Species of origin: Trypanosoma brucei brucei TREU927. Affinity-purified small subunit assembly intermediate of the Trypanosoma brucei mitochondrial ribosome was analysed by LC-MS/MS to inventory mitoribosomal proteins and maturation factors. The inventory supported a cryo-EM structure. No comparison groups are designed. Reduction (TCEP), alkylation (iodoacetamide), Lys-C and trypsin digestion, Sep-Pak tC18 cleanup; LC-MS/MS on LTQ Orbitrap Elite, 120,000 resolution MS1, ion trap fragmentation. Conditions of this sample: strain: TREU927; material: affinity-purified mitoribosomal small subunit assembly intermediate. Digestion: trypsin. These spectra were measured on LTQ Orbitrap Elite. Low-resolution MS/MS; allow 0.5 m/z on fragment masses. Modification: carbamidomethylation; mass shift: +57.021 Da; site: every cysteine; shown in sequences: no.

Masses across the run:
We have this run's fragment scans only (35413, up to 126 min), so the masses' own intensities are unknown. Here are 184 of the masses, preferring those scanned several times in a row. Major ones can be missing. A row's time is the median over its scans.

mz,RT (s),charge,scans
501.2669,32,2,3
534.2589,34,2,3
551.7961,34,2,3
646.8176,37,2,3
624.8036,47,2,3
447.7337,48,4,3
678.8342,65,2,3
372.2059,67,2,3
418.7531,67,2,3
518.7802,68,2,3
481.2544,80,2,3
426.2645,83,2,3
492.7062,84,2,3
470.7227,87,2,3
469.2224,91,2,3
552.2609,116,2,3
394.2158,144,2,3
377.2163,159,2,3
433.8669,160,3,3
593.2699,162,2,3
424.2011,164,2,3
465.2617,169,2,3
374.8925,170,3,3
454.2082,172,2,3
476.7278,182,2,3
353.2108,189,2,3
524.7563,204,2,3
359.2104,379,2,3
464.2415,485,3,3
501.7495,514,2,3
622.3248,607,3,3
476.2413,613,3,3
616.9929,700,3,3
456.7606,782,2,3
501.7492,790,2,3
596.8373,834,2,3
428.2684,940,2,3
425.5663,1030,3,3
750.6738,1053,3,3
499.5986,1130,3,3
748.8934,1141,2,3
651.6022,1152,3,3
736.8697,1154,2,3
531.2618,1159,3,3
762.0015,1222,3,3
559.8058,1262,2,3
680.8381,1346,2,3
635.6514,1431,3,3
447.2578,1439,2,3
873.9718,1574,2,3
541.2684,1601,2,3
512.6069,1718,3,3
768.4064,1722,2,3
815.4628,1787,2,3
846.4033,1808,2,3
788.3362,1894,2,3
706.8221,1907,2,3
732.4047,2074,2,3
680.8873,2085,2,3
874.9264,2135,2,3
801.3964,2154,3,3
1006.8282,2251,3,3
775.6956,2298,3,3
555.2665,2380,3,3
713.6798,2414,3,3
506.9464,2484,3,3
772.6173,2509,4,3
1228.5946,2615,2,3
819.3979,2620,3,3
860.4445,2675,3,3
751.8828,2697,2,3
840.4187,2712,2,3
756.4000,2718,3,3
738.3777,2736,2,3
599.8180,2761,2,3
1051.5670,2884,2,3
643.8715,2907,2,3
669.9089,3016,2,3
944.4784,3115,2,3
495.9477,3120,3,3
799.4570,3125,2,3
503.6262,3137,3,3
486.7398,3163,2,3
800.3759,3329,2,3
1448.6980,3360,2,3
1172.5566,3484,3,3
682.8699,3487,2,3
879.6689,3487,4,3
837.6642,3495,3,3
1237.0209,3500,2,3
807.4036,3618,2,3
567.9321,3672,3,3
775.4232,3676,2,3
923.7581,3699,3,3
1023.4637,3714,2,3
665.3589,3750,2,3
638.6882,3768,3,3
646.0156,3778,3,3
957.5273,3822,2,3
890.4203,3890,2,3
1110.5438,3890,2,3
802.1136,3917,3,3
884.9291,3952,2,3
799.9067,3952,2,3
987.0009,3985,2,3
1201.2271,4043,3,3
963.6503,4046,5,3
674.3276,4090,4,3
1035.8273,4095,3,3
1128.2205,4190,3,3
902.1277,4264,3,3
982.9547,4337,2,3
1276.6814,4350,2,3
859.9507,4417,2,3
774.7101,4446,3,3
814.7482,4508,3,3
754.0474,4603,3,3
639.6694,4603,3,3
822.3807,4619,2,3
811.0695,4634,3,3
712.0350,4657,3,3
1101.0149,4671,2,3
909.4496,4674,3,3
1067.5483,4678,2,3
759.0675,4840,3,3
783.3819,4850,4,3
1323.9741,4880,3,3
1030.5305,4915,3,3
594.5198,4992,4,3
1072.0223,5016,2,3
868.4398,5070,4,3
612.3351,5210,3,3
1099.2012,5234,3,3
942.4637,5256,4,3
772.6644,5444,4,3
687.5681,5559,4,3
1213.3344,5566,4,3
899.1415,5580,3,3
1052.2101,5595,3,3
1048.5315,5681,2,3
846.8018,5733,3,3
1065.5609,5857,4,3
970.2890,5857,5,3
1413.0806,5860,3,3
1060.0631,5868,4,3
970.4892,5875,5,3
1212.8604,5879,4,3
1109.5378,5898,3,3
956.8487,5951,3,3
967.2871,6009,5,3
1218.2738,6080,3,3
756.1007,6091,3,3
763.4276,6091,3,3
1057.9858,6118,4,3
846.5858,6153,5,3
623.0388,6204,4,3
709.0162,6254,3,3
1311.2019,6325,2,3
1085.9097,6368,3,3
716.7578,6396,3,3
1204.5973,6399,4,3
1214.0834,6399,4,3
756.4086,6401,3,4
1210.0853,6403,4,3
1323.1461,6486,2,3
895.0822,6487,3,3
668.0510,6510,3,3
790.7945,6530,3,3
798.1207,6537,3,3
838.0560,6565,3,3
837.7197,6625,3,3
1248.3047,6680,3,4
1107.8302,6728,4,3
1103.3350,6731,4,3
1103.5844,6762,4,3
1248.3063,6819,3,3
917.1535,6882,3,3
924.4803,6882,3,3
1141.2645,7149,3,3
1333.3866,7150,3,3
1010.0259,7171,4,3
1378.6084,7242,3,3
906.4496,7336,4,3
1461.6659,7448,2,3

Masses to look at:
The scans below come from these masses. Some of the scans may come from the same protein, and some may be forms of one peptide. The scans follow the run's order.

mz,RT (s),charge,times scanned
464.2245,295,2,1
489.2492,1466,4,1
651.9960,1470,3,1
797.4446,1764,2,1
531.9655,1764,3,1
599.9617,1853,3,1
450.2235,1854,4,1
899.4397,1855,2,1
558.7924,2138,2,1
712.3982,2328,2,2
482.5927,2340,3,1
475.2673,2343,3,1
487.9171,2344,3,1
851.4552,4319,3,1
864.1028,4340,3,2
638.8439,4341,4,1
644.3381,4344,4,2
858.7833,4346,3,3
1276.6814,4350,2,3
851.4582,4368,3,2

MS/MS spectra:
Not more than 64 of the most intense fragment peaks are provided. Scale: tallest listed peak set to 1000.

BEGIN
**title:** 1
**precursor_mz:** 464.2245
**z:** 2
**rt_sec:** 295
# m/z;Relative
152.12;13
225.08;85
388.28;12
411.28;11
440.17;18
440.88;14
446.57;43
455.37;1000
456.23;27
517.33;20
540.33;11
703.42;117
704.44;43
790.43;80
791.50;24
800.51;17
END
Proposed sequence: HSWEVNR
P(correct): 99%
Fragment matches:
- 225.08: b2
- 388.28: y3
- 455.37: precursor-H2O 2+
- 540.33: b4
- 703.42: y5
- 704.44: y5 isotope
- 790.43: y6
- 791.50: y6 isotope

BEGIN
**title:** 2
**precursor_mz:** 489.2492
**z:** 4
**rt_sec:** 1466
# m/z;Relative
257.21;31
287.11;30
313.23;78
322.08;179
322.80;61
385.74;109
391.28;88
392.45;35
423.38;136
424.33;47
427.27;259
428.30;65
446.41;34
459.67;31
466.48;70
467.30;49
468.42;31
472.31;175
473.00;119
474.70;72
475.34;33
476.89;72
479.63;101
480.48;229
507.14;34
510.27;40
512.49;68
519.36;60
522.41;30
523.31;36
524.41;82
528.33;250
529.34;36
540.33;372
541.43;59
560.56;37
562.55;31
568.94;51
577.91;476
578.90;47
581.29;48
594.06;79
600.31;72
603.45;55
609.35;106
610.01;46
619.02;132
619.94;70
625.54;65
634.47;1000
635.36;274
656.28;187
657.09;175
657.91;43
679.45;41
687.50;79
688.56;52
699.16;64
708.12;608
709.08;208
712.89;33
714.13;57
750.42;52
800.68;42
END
Proposed sequence: RVGNIFIVHCDDHPFK
P(correct): 99%
Fragment matches:
- 313.23: b3
- 385.74: y9 3+
- 391.28: y3
- 423.38: y10 3+
- 427.27: b4
- 428.30: b4 isotope
- 472.31: y11 3+
- 523.31: b5-NH3
- 528.33: y4
- 529.34: y4 isotope
- 540.33: b5
- 541.43: b5 isotope
- 577.91: y9 2+
- 634.47: y10 2+
- 656.28: b11 2+
- 687.50: b6
- 708.12: y11 2+

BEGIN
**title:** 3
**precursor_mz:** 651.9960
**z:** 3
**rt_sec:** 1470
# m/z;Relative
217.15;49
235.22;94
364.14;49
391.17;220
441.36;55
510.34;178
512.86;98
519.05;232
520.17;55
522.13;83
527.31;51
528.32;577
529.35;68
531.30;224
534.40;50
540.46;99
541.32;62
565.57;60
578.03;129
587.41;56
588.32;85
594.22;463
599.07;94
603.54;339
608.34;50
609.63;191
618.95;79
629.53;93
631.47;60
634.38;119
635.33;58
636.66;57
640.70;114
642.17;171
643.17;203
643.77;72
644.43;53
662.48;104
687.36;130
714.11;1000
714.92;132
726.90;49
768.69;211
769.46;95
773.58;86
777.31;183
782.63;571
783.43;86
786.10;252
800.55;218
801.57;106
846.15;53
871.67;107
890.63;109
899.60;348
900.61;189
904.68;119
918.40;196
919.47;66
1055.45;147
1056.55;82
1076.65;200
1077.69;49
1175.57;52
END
The same neutral mass as scan 2, in a different charge state and at about the same time. Shared peaks include scan 2's b5, b6, y3, y4, y9 2+ and y10 2+.
Proposed sequence: RVGNIFIVHCDDHPFK
P(correct): 99%
Fragment matches:
- 391.17: y3
- 441.36: b8-H2O 2+
- 519.05: b9 2+
- 528.32: y4
- 529.35: y4 isotope
- 540.46: b5
- 578.03: y9 2+
- 599.07: b10 2+
- 603.54: b15 3+
- 634.38: y10 2+
- 687.36: b6
- 714.11: b12 2+
- 773.58: b13-H2O 2+
- 782.63: b13 2+
- 800.55: b7
- 801.57: b7 isotope
- 890.63: y15-H2O 2+
- 899.60: b8 or y15 2+
- 904.68: b15 2+
- 918.40: y7
- 919.47: y7 isotope
- 1055.45: y8
- 1056.55: y8 isotope

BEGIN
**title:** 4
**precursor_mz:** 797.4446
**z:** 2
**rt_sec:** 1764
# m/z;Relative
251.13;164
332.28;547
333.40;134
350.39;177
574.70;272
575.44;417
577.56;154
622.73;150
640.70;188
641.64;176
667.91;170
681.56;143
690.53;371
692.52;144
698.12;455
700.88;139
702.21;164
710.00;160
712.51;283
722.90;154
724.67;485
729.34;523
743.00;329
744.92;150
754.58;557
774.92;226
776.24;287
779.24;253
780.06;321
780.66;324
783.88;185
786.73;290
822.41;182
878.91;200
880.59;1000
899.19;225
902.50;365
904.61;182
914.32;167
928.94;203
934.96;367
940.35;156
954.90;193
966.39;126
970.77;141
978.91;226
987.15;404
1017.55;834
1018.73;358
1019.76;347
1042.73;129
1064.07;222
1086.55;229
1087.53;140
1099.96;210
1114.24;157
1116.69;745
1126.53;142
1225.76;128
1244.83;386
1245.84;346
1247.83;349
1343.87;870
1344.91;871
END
Proposed sequence: HIVKVDVLDLDEAK
P(correct): 99%
Fragment matches:
- 251.13: b2
- 332.28: b3-H2O
- 350.39: b3
- 575.44: y5
- 577.56: b5
- 690.53: y6
- 692.52: b6
- 724.67: b13 2+
- 729.34: y13 2+
- 902.50: y8
- 904.61: b8
- 1017.55: y9
- 1018.73: y9 isotope
- 1116.69: y10
- 1244.83: y11
- 1245.84: y11 isotope
- 1247.83: b11
- 1343.87: y12
- 1344.91: y12 isotope

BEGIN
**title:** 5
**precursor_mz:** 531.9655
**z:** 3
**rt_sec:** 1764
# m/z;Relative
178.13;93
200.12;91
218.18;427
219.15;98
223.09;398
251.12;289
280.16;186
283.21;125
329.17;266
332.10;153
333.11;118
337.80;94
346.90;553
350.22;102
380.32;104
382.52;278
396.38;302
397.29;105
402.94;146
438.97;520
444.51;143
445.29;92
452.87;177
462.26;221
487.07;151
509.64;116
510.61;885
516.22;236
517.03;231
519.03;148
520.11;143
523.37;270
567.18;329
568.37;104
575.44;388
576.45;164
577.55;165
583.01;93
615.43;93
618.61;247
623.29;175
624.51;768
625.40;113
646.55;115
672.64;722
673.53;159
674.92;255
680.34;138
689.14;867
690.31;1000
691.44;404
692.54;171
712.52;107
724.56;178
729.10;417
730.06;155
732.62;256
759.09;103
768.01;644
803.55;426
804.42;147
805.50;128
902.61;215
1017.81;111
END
Same neutral mass as scan 4, in a different charge state and at about the same time. Shared peaks include scan 4's b2, b3, b5, b13 2+, y5, y6, y8 and y13 2+.
Proposed sequence: HIVKVDVLDLDEAK
P(correct): 99%
Fragment matches:
- 200.12: y2-H2O
- 218.18: y2
- 223.09: a2
- 251.12: b2
- 329.17: y3-H2O
- 346.90: b6 2+
- 350.22: b3
- 396.38: b7 2+
- 452.87: b8 2+
- 462.26: y4
- 510.61: b9 2+
- 567.18: b10 2+
- 575.44: y5
- 576.45: y5 isotope
- 577.55: b5
- 623.29: y11 2+
- 624.51: b11 2+
- 672.64: y12 2+
- 689.14: b12 2+
- 690.31: y6
- 691.44: y6 isotope
- 724.56: b13 2+
- 729.10: y13 2+
- 803.55: y7
- 804.42: y7 isotope
- 902.61: y8

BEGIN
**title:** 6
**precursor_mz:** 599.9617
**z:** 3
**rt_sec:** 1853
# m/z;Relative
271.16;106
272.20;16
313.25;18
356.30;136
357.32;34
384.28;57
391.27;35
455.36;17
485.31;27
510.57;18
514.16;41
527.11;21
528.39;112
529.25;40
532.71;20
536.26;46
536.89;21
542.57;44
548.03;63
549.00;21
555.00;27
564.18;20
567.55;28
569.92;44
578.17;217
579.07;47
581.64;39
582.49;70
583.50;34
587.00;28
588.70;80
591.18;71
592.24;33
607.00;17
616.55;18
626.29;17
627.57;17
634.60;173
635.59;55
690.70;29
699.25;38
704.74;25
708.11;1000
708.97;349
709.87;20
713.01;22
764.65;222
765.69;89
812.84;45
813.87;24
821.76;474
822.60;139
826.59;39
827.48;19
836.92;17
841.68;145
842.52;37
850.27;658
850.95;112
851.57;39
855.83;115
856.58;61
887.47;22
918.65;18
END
Compared with scan 3, this peptide measures about 156.10 Da lighter. The peaks in common include scan 3's y3 and y10 2+. Moved by the same mass, divided by the ion's charge: that scan's b5 to 384.28 (b4 here), b15 2+ to 826.59 (b14 2+ here).
Proposed sequence: VGNIFIVHCDDHPFK
P(correct): 99%
Fragment matches:
- 271.16: b3
- 356.30: a4
- 384.28: b4
- 391.27: y3
- 528.39: y4 or y8 2+
- 578.17: y9 2+ or b10 2+
- 634.60: y10 2+
- 708.11: y11 2+
- 764.65: y12 2+
- 821.76: y13 2+
- 826.59: b14 2+
- 850.27: y14 2+

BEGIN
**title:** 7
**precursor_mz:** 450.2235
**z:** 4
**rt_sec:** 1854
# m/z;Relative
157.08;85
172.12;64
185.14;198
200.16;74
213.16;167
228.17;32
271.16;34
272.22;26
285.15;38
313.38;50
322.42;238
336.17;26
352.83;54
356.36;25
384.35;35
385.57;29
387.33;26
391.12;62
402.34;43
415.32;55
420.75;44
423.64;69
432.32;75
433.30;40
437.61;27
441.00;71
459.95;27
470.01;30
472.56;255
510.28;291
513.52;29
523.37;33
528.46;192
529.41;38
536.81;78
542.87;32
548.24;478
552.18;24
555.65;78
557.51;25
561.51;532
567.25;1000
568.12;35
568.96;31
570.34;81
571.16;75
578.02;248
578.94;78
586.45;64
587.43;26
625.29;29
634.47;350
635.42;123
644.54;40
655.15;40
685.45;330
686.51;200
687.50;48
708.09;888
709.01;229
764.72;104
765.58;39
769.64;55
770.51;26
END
The same neutral mass as scan 6, at another charge and at about the same time. The peaks in common include that scan's b3, b4, y3, y10 2+, y11 2+ and y12 2+.
Proposed sequence: VGNIFIVHCDDHPFK
P(correct): 99%
Fragment matches:
- 157.08: b2
- 271.16: b3
- 322.42: y5 2+
- 384.35: b4
- 391.12: y3
- 472.56: y11 3+
- 510.28: y4-H2O or y12 3+
- 528.46: y8 2+ or y4
- 548.24: y13 3+
- 567.25: y14 3+
- 578.02: y9 2+
- 634.47: y10 2+
- 708.09: y11 2+
- 764.72: y12 2+

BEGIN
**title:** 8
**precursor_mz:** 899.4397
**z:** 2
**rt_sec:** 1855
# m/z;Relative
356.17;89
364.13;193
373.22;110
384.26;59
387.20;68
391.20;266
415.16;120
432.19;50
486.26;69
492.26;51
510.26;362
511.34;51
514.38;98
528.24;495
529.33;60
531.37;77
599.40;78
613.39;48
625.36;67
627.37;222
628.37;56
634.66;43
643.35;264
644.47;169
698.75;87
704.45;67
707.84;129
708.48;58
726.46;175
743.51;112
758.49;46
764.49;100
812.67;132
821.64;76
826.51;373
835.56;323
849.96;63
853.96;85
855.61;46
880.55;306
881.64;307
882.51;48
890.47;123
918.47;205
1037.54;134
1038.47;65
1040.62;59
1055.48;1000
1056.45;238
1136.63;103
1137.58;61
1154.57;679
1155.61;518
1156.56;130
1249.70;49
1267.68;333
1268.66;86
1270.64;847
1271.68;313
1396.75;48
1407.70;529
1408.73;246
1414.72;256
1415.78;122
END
Same neutral mass as scan 7, at another charge and at about the same time. The peaks in common include that scan's b4, y3, y11 2+ and y12 2+.
Proposed sequence: VGNIFIVHCDDHPFK
P(correct): 99%
Fragment matches:
- 373.22: y3-H2O
- 384.26: b4
- 391.20: y3
- 510.26: y4-H2O
- 514.38: b5-NH3
- 528.24: y4 or y8 2+
- 531.37: b5
- 627.37: b6-NH3
- 628.37: b6-NH3 isotope
- 643.35: y5
- 644.47: b6
- 704.45: b12 2+
- 707.84: y11 2+
- 726.46: b7-NH3
- 743.51: b7
- 758.49: y6
- 764.49: y12 2+
- 812.67: y13-H2O 2+
- 821.64: y13 2+
- 826.51: b14 2+
- 849.96: y14 2+
- 880.55: b8
- 890.47: precursor-H2O 2+
- 918.47: y7
- 1037.54: y8-H2O
- 1040.62: b9
- 1055.48: y8
- 1056.45: y8 isotope
- 1136.63: y9-H2O
- 1154.57: y9
- 1249.70: y10-H2O
- 1267.68: y10
- 1268.66: y10 isotope
- 1270.64: b11
- 1271.68: b11 isotope
- 1396.75: y11-H2O
- 1407.70: b12
- 1408.73: b12 isotope
- 1414.72: y11
- 1415.78: y11 isotope

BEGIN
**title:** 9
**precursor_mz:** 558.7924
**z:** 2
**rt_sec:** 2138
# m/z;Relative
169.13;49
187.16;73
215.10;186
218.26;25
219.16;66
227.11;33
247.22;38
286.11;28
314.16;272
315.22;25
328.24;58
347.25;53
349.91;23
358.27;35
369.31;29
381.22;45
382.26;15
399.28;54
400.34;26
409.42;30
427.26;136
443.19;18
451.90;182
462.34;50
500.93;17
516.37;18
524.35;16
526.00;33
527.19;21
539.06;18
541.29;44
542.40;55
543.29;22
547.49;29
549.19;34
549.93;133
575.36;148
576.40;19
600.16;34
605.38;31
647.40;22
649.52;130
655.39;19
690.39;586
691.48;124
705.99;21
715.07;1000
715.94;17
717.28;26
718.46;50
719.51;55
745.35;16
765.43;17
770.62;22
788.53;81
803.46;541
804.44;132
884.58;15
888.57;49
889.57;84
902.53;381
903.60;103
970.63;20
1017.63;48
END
Relative to scan 4, this peptide measures about 477.30 Da lighter. Shared peaks include scan 4's y5, y6, y8 and y9. Shifted by that mass: scan 4's b6 to 215.10 (b2 here), b8 to 427.26 (b4 here).
Proposed sequence: VDVLDLDEAK
P(correct): 99%
Fragment matches:
- 187.16: a2
- 215.10: b2
- 218.26: y2
- 314.16: b3
- 347.25: y3
- 399.28: a4
- 409.42: b4-H2O
- 427.26: b4
- 451.90: y8 2+
- 462.34: y4
- 524.35: b5-H2O
- 542.40: b5
- 543.29: b5 isotope
- 549.93: precursor-H2O 2+
- 575.36: y5
- 576.40: y5 isotope
- 655.39: b6
- 690.39: y6
- 691.48: y6 isotope
- 803.46: y7
- 804.44: y7 isotope
- 902.53: y8
- 903.60: y8 isotope
- 1017.63: y9

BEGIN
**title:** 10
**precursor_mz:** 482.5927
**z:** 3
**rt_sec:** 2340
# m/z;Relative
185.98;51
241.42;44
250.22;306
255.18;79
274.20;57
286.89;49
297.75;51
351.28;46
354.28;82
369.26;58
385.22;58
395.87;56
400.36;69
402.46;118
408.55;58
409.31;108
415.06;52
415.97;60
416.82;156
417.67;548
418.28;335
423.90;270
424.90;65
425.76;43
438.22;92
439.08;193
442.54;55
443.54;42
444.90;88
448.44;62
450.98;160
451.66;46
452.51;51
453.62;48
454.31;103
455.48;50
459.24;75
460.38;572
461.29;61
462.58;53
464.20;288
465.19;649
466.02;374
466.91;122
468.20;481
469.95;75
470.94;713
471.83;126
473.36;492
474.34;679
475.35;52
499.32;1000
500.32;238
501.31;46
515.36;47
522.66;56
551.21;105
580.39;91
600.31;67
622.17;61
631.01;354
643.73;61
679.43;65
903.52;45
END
Proposed sequence: GQTTIVPDIPQVR and a sodium ion in place of a proton (+21.982 Da), position not fixed by the fragments
P(correct): 90%
Fragment matches:
- 185.98: b2
- 250.22: y4 2+
- 274.20: y2
- 385.22: y3-NH3
- 402.46: y3
- 417.67: b8 2+
- 423.90: y7 2+
- 473.36: y8 2+
- 474.34: b9 2+
- 499.32: y4
- 500.32: y4 isotope
- 580.39: y10 2+
- 600.31: b6
- 631.01: y11 2+

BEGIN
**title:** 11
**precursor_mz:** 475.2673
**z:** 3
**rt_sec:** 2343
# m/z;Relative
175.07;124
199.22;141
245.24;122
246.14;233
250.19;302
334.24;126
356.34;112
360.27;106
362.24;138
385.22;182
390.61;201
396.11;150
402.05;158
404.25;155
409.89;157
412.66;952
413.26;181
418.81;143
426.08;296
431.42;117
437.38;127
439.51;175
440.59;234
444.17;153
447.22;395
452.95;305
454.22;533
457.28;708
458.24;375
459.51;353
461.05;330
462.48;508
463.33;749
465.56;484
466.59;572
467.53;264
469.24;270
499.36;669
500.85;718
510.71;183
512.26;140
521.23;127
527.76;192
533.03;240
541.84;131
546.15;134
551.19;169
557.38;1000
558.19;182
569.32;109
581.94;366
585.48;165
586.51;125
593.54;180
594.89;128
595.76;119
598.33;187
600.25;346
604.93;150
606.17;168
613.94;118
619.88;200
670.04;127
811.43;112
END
Compared with scan 10, the neutral mass is about 21.98 Da lighter. The peaks in common include that scan's b6, y3, y4 and y4 2+. Shifted by that mass, divided by the ion's charge: that scan's b9 2+ to 463.33, y7 2+ to 412.66, y8 2+ to 462.48, y10 2+ to 569.32, y11 2+ to 619.88.
Proposed sequence: GQTTIVPDIPQVR
P(correct): 99%
Fragment matches:
- 175.07: y1
- 250.19: y4 2+
- 402.05: y3
- 412.66: y7 2+
- 454.22: b9-H2O 2+
- 462.48: y8 2+
- 463.33: b9 2+
- 499.36: y4
- 569.32: y10 2+
- 600.25: b6
- 619.88: y11 2+

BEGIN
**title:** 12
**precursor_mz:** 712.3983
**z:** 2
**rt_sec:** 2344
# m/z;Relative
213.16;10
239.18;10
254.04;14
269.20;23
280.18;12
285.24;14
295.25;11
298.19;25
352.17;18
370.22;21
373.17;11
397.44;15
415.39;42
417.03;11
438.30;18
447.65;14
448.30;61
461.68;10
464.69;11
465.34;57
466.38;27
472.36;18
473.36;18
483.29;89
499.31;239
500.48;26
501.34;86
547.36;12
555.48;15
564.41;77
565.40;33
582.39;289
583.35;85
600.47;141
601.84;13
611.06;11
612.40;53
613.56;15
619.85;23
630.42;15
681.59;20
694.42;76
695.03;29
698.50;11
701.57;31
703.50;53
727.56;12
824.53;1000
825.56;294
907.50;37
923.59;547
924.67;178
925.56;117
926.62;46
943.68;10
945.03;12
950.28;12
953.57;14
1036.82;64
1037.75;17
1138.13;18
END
The same neutral mass as scan 11, in a different charge state and at about the same time. Recurring here: that scan's b6, y4 and y11 2+.
Proposed sequence: GQTTIVPDIPQVR
P(correct): 99%
Fragment matches:
- 269.20: b3-H2O
- 370.22: b4-H2O
- 483.29: b5-H2O
- 499.31: y4
- 500.48: y4 isotope
- 501.34: b5
- 582.39: b6-H2O
- 600.47: b6
- 612.40: y5
- 613.56: y5 isotope
- 619.85: y11 2+
- 703.50: precursor-H2O 2+
- 824.53: y7
- 825.56: y7 isotope
- 907.50: b9-H2O
- 923.59: y8
- 924.67: y8 isotope
- 925.56: b9
- 926.62: b9 isotope
- 1036.82: y9
- 1037.75: y9 isotope

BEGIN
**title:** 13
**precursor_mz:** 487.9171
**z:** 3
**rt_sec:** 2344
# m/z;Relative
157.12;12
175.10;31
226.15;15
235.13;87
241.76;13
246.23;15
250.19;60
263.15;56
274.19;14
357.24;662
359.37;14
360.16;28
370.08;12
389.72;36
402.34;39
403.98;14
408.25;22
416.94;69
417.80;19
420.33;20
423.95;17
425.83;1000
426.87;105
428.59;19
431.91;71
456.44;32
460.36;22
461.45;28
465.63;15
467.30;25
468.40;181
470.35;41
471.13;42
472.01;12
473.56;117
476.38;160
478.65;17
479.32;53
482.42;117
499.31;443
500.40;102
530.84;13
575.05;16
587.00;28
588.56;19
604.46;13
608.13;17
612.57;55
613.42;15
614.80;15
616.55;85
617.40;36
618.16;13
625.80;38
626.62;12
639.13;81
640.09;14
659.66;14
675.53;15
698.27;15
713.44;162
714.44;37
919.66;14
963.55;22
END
Compared with scan 12, the neutral mass is about 37.95 Da heavier. The peaks in common include that scan's y4 and y5. Shifted by that mass, divided by the ion's charge: that scan's b9 to 963.55, y11 2+ to 639.13.
Proposed sequence: GQTTIVPDIPQVR plus a calcium ion in place of two protons (+37.947 Da), site not determined
P(correct): 90%
Fragment matches:
- 175.10: y1
- 250.19: y4 2+
- 402.34: y3
- 416.94: b8-H2O 2+
- 425.83: b8 2+
- 431.91: y7 2+
- 473.56: b9-H2O 2+
- 499.31: y4
- 500.40: y4 isotope
- 612.57: y5
- 613.42: y5 isotope
- 639.13: y11 2+
- 963.55: b9

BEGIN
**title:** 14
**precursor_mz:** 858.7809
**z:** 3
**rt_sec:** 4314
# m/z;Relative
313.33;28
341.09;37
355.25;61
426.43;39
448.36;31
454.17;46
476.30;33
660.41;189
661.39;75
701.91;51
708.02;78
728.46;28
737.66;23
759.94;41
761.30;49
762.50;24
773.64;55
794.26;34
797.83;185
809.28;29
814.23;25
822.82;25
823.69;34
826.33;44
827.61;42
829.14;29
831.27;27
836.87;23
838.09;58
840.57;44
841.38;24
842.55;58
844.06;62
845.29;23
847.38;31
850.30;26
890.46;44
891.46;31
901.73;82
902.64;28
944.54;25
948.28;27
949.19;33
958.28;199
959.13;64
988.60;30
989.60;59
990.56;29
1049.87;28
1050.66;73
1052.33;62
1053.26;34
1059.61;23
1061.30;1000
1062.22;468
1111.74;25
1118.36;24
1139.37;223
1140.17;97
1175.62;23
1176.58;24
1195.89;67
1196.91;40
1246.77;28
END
Proposed sequence: ALIGVPEHISFTDLASQLPPSFGR with a sodium ion in place of a proton (+21.982 Da); the site is not settled
P(correct): 40%
Fragment matches:
- 355.25: b4
- 660.41: y6
- 661.39: y6 isotope
- 797.83: y22 3+
- 901.73: b17 2+ or y8
- 958.28: b18 2+
- 988.60: y9
- 1059.61: y10
- 1061.30: y19 2+
- 1139.37: y21 2+
- 1195.89: y22 2+

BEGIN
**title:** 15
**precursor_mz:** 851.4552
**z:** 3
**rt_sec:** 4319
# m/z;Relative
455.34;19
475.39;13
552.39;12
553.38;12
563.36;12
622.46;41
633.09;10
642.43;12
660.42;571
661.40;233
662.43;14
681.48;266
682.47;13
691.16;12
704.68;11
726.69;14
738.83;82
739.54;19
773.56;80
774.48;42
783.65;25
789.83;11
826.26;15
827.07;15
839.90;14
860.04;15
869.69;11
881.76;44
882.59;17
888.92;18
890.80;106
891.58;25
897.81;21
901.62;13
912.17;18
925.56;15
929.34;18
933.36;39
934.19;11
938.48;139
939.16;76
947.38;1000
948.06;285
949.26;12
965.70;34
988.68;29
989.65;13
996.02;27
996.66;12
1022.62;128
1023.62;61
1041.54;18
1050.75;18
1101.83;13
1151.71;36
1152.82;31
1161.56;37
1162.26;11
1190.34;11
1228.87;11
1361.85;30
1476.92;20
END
Proposed sequence: ALIGVPEHISFTDLASQLPPSFGR
P(correct): 90%
Fragment matches:
- 660.42: y6
- 661.40: y6 isotope
- 738.83: b14-H2O 2+
- 773.56: y7
- 774.48: y7 isotope
- 881.76: b17-H2O 2+
- 890.80: b17 2+
- 938.48: b18-H2O 2+ or b18-NH3 2+
- 947.38: b18 2+
- 988.68: y9
- 989.65: y9 isotope
- 996.02: b19 2+
- 1161.56: b22 2+

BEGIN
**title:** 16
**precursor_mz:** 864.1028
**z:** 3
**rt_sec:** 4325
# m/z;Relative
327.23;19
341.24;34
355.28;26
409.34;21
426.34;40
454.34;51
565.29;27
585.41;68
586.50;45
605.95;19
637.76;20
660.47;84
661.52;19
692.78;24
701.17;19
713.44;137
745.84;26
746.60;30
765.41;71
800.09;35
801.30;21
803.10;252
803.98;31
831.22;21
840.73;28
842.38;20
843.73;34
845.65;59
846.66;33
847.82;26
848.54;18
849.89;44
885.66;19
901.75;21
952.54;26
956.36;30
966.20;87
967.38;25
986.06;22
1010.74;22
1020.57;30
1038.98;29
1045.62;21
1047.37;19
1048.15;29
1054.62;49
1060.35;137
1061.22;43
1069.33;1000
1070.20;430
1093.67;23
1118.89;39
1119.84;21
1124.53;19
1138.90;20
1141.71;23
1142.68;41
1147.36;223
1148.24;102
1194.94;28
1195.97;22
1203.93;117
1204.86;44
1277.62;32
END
Proposed sequence: ALIGVPEHISFTDLASQLPPSFGR + a calcium ion in place of two protons (+37.947 Da) (site open)
P(correct): 90%
Fragment matches:
- 355.28: b4
- 454.34: b5
- 660.47: y6
- 661.52: y6 isotope
- 713.44: y19 3+ or y13 2+
- 803.10: y22 3+
- 845.65: b16 2+
- 966.20: b18 2+
- 1020.57: y18 2+
- 1060.35: y19-H2O 2+ or y19-NH3 2+
- 1069.33: y19 2+
- 1147.36: y21 2+
- 1203.93: y22 2+

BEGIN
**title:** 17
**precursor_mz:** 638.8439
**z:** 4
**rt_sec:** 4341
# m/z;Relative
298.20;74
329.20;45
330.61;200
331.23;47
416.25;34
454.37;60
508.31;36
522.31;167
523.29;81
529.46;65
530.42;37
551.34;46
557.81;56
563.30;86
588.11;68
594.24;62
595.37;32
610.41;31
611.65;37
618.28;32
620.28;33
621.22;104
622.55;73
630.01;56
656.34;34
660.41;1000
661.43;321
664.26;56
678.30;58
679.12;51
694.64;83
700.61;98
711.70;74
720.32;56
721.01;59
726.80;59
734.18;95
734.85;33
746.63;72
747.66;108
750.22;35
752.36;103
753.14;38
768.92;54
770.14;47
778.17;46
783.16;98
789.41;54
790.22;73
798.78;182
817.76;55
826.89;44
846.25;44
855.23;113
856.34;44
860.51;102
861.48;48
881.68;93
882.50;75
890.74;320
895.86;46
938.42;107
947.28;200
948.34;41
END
Same neutral mass as scan 15, at another charge and at about the same time. Shared peaks include that scan's b17 2+, b18 2+ and y6.
Proposed sequence: ALIGVPEHISFTDLASQLPPSFGR
P(correct): 99%
Fragment matches:
- 298.20: b3
- 330.61: y6 2+
- 454.37: b5
- 551.34: b6
- 563.30: y5
- 660.41: y6
- 661.43: y6 isotope
- 694.64: y13 2+ or y19-H2O 3+
- 700.61: y19 3+
- 747.66: b14 2+
- 783.16: b15 2+
- 881.68: b17-H2O 2+
- 890.74: b17 2+
- 947.28: b18 2+

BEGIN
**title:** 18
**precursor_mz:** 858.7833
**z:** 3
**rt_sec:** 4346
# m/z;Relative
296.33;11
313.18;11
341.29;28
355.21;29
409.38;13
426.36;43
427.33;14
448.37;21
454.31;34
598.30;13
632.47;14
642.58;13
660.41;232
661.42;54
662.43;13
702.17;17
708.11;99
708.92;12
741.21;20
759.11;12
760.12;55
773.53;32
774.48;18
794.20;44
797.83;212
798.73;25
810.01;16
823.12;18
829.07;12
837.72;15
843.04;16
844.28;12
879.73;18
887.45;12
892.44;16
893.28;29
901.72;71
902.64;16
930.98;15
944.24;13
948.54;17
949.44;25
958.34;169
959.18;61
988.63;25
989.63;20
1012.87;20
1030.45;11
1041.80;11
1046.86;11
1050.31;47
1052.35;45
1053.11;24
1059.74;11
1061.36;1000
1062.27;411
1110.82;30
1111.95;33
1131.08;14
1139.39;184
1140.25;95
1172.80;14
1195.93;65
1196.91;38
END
Relative to scan 17, this peptide measures about 21.98 Da heavier. Shared peaks include scan 17's b5 and y6. Moved by the same mass, divided by the ion's charge: that scan's b15 2+ to 794.20, b18 2+ to 958.34, y19 3+ to 708.11.
Proposed sequence: ALIGVPEHISFTDLASQLPPSFGR, carrying a sodium ion in place of a proton (+21.982 Da) at an undetermined site
P(correct): 90%
Fragment matches:
- 355.21: b4
- 426.36: a5
- 448.37: y4-H2O
- 454.31: b5
- 660.41: y6
- 661.42: y6 isotope
- 708.11: y19 3+
- 773.53: y7
- 774.48: y7 isotope
- 794.20: b15 2+
- 797.83: y22 3+
- 958.34: b18 2+
- 988.63: y9
- 989.63: y9 isotope
- 1012.87: y18 2+
- 1061.36: y19 2+
- 1110.82: y20 2+
- 1139.39: y21 2+
- 1195.93: y22 2+

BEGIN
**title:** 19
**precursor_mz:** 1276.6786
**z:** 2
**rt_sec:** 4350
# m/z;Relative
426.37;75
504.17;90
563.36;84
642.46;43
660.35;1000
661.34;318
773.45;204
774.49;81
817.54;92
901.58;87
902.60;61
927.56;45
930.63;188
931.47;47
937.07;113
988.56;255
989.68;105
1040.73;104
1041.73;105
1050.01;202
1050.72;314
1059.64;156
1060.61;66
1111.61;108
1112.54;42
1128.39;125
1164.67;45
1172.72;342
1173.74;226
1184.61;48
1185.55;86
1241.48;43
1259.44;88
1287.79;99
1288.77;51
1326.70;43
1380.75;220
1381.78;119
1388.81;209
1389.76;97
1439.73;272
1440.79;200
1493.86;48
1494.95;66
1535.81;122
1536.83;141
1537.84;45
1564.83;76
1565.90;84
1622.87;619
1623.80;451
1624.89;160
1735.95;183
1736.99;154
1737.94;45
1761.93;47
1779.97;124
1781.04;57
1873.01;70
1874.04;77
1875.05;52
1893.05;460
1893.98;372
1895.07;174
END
The same neutral mass as scan 15, at another charge. The peaks in common include scan 15's y6, y7 and y9.
Proposed sequence: ALIGVPEHISFTDLASQLPPSFGR
P(correct): 99%
Fragment matches:
- 426.37: a5
- 563.36: y5
- 642.46: y6-H2O
- 660.35: y6
- 661.34: y6 isotope
- 773.45: y7
- 774.49: y7 isotope
- 817.54: b8
- 901.58: y8
- 930.63: b9
- 931.47: b9 isotope
- 937.07: y17 2+
- 988.56: y9
- 989.68: y9 isotope
- 1050.01: y19 2+
- 1059.64: y10
- 1060.61: y10 isotope
- 1128.39: y21 2+
- 1164.67: b11
- 1172.72: y11
- 1173.74: y11 isotope
- 1184.61: y22 2+
- 1241.48: y23 2+
- 1287.79: y12
- 1288.77: y12 isotope
- 1380.75: b13
- 1381.78: b13 isotope
- 1388.81: y13
- 1389.76: y13 isotope
- 1493.86: b14
- 1535.81: y14
- 1564.83: b15
- 1565.90: b15 isotope
- 1622.87: y15
- 1623.80: y15 isotope
- 1735.95: y16
- 1736.99: y16 isotope
- 1761.93: b17-H2O
- 1779.97: b17
- 1781.04: b17 isotope
- 1873.01: y17
- 1874.04: y17 isotope
- 1893.05: b18
- 1893.98: b18 isotope

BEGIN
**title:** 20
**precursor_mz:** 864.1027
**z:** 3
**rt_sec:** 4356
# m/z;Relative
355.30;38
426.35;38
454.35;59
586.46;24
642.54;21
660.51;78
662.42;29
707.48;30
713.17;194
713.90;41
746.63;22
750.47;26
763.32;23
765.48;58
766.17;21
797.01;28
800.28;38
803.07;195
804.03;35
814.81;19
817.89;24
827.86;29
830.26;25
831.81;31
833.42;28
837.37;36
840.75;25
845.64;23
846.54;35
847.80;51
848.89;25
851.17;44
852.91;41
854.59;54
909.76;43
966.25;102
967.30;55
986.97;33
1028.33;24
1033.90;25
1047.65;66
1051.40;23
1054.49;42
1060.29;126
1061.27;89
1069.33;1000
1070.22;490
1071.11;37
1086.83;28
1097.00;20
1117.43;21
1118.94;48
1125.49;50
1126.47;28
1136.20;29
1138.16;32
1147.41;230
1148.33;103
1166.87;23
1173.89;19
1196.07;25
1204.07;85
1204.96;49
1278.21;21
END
Proposed sequence: ALIGVPEHISFTDLASQLPPSFGR and a calcium ion in place of two protons (+37.947 Da), position not fixed by the fragments
P(correct): 40%
Fragment matches:
- 355.30: b4
- 454.35: b5
- 662.42: b7-H2O
- 713.17: y19 3+
- 713.90: y13 2+
- 803.07: y22 3+
- 845.64: b16 2+
- 966.25: b18 2+
- 1060.29: y19-H2O 2+
- 1069.33: y19 2+
- 1147.41: y21 2+
- 1204.07: y22 2+

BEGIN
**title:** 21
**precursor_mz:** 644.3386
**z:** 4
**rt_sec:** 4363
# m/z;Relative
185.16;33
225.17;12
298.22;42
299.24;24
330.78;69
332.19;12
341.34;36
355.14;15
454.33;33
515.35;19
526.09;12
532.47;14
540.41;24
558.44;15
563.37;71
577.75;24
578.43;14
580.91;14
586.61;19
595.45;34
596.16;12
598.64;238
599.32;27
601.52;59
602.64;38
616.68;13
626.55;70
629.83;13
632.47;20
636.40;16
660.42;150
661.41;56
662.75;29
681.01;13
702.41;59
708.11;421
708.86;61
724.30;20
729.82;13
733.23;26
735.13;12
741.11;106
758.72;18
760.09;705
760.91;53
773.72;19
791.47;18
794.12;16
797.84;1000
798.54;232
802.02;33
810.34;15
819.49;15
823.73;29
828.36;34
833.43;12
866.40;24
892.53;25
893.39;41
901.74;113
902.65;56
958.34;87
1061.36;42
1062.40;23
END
Same neutral mass as scan 18, at another charge and at about the same time. A modification may sit on another residue here, which would move the fragments between the two sites. Shared peaks include that scan's b5, b18 2+, y6, y19 3+ and y22 3+.
Proposed sequence: ALIGVPEHISFTDLASQLPPSFGR, carrying a sodium ion in place of a proton (+21.982 Da) at an undetermined site
P(correct): 90%
Fragment matches:
- 185.16: b2
- 298.22: b3
- 330.78: y6 2+
- 454.33: b5
- 563.37: y5
- 660.42: y6
- 661.41: y6 isotope
- 702.41: b7
- 708.11: y19 3+
- 741.11: y20 3+
- 760.09: y21 3+
- 797.84: y22 3+
- 892.53: b17-H2O 2+
- 901.74: b17 2+
- 958.34: b18 2+

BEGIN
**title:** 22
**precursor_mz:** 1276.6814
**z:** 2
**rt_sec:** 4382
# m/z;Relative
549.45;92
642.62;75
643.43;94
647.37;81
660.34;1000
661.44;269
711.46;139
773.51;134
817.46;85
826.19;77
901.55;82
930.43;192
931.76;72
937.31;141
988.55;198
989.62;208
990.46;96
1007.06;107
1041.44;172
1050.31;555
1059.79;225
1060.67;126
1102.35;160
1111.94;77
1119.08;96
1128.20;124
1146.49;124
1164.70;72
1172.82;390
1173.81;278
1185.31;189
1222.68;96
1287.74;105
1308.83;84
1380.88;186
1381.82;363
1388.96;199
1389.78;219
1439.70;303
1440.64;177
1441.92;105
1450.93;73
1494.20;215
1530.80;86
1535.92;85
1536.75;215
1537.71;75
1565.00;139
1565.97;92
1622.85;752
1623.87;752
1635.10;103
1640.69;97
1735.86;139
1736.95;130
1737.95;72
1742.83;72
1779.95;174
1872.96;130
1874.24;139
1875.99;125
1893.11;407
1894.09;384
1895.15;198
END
The same neutral mass as scan 15, at another charge. Shared peaks include that scan's y6, y7 and y9.
Proposed sequence: ALIGVPEHISFTDLASQLPPSFGR
P(correct): 99%
Fragment matches:
- 642.62: y6-H2O
- 643.43: y6-NH3
- 660.34: y6
- 661.44: y6 isotope
- 773.51: y7
- 817.46: b8
- 901.55: y8
- 930.43: b9
- 937.31: y17 2+
- 988.55: y9
- 989.62: a10
- 1050.31: y19 2+
- 1059.79: y10
- 1060.67: y10 isotope
- 1128.20: y21 2+
- 1164.70: b11
- 1172.82: y11
- 1173.81: y11 isotope
- 1287.74: y12
- 1380.88: b13
- 1388.96: y13
- 1535.92: y14
- 1565.00: b15
- 1565.97: b15 isotope
- 1622.85: y15
- 1623.87: y15 isotope
- 1735.86: y16
- 1736.95: y16 isotope
- 1779.95: b17
- 1872.96: y17
- 1875.99: b18-NH3
- 1893.11: b18
- 1894.09: b18 isotope

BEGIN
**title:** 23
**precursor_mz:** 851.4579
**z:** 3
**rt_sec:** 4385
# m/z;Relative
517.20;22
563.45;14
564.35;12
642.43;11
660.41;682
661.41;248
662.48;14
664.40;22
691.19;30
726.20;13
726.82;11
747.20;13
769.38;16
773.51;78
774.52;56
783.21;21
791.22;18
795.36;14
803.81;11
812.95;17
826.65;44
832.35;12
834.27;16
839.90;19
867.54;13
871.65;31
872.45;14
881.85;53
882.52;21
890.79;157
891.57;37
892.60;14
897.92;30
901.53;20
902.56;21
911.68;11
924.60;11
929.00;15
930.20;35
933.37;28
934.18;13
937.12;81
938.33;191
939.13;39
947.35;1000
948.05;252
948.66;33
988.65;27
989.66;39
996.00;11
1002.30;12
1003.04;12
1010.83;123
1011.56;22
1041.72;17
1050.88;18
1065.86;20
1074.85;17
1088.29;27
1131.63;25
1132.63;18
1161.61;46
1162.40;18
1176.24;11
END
The same neutral mass as scan 22, at another charge and at about the same time. Recurring here: that scan's y6, y7, y9 and y17 2+.
Proposed sequence: ALIGVPEHISFTDLASQLPPSFGR
P(correct): 90%
Fragment matches:
- 660.41: y6
- 661.41: y6 isotope
- 691.19: b13 2+
- 773.51: y7
- 783.21: b15 2+
- 826.65: b16 2+
- 890.79: b17 2+
- 937.12: y17 2+
- 938.33: b18-H2O 2+
- 947.35: b18 2+
- 988.65: y9
- 989.66: a10

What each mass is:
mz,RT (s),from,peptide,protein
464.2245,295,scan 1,HSWEVNR,Ribosomal protein L30 ferredoxin-like fold domain-containing protein (Q38ED8)
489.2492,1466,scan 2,RVGNIFIVHCDDHPFK,Ribosomal protein L30 ferredoxin-like fold domain-containing protein (Q38ED8)
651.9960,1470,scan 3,RVGNIFIVHCDDHPFK,Ribosomal protein L30 ferredoxin-like fold domain-containing protein (Q38ED8)
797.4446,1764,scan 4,HIVKVDVLDLDEAK,Ribosomal protein L30 ferredoxin-like fold domain-containing protein (Q38ED8)
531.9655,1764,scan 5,HIVKVDVLDLDEAK,Ribosomal protein L30 ferredoxin-like fold domain-containing protein (Q38ED8)
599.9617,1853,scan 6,VGNIFIVHCDDHPFK,Ribosomal protein L30 ferredoxin-like fold domain-containing protein (Q38ED8)
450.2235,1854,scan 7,VGNIFIVHCDDHPFK,Ribosomal protein L30 ferredoxin-like fold domain-containing protein (Q38ED8)
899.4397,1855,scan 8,VGNIFIVHCDDHPFK,Ribosomal protein L30 ferredoxin-like fold domain-containing protein (Q38ED8)
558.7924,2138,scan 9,VDVLDLDEAK,Ribosomal protein L30 ferredoxin-like fold domain-containing protein (Q38ED8)
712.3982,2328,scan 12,GQTTIVPDIPQVR,Ribosomal protein L30 ferredoxin-like fold domain-containing protein (Q38ED8)
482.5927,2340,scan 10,"GQTTIVPDIPQVR, carrying a sodium ion in place of a proton (+21.982 Da) at an undetermined site",Ribosomal protein L30 ferredoxin-like fold domain-containing protein (Q38ED8)
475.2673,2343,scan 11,GQTTIVPDIPQVR,Ribosomal protein L30 ferredoxin-like fold domain-containing protein (Q38ED8)
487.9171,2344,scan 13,GQTTIVPDIPQVR with a calcium ion in place of two protons (+37.947 Da) (unlocalised),Ribosomal protein L30 ferredoxin-like fold domain-containing protein (Q38ED8)
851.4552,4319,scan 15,ALIGVPEHISFTDLASQLPPSFGR,Ribosomal protein L30 ferredoxin-like fold domain-containing protein (Q38ED8)
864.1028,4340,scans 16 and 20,"ALIGVPEHISFTDLASQLPPSFGR, carrying a calcium ion in place of two protons (+37.947 Da) at an undetermined site",Ribosomal protein L30 ferredoxin-like fold domain-containing protein (Q38ED8)
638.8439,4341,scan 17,ALIGVPEHISFTDLASQLPPSFGR,Ribosomal protein L30 ferredoxin-like fold domain-containing protein (Q38ED8)
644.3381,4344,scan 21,"ALIGVPEHISFTDLASQLPPSFGR plus a sodium ion in place of a proton (+21.982 Da), site not determined",Ribosomal protein L30 ferredoxin-like fold domain-containing protein (Q38ED8)
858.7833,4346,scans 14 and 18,ALIGVPEHISFTDLASQLPPSFGR with a sodium ion in place of a proton (+21.982 Da) (unlocalised),Ribosomal protein L30 ferredoxin-like fold domain-containing protein (Q38ED8)
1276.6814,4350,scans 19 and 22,ALIGVPEHISFTDLASQLPPSFGR,Ribosomal protein L30 ferredoxin-like fold domain-containing protein (Q38ED8)
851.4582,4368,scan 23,ALIGVPEHISFTDLASQLPPSFGR,Ribosomal protein L30 ferredoxin-like fold domain-containing protein (Q38ED8)

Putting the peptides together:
- Scans 1, 2, 3, 4, 5, 6, 7, 8, 9, 10, 11, 12, 13, 15, 16, 17, 18, 19, 21, 22 and 23: 7 peptides of Ribosomal protein L30 ferredoxin-like fold domain-containing protein (Tb09.211.0230, Q38ED8). These scans cover residues 61-83, 94-106 and 114-151 of its 218 residues. Scans 14 and 20 may belong here too.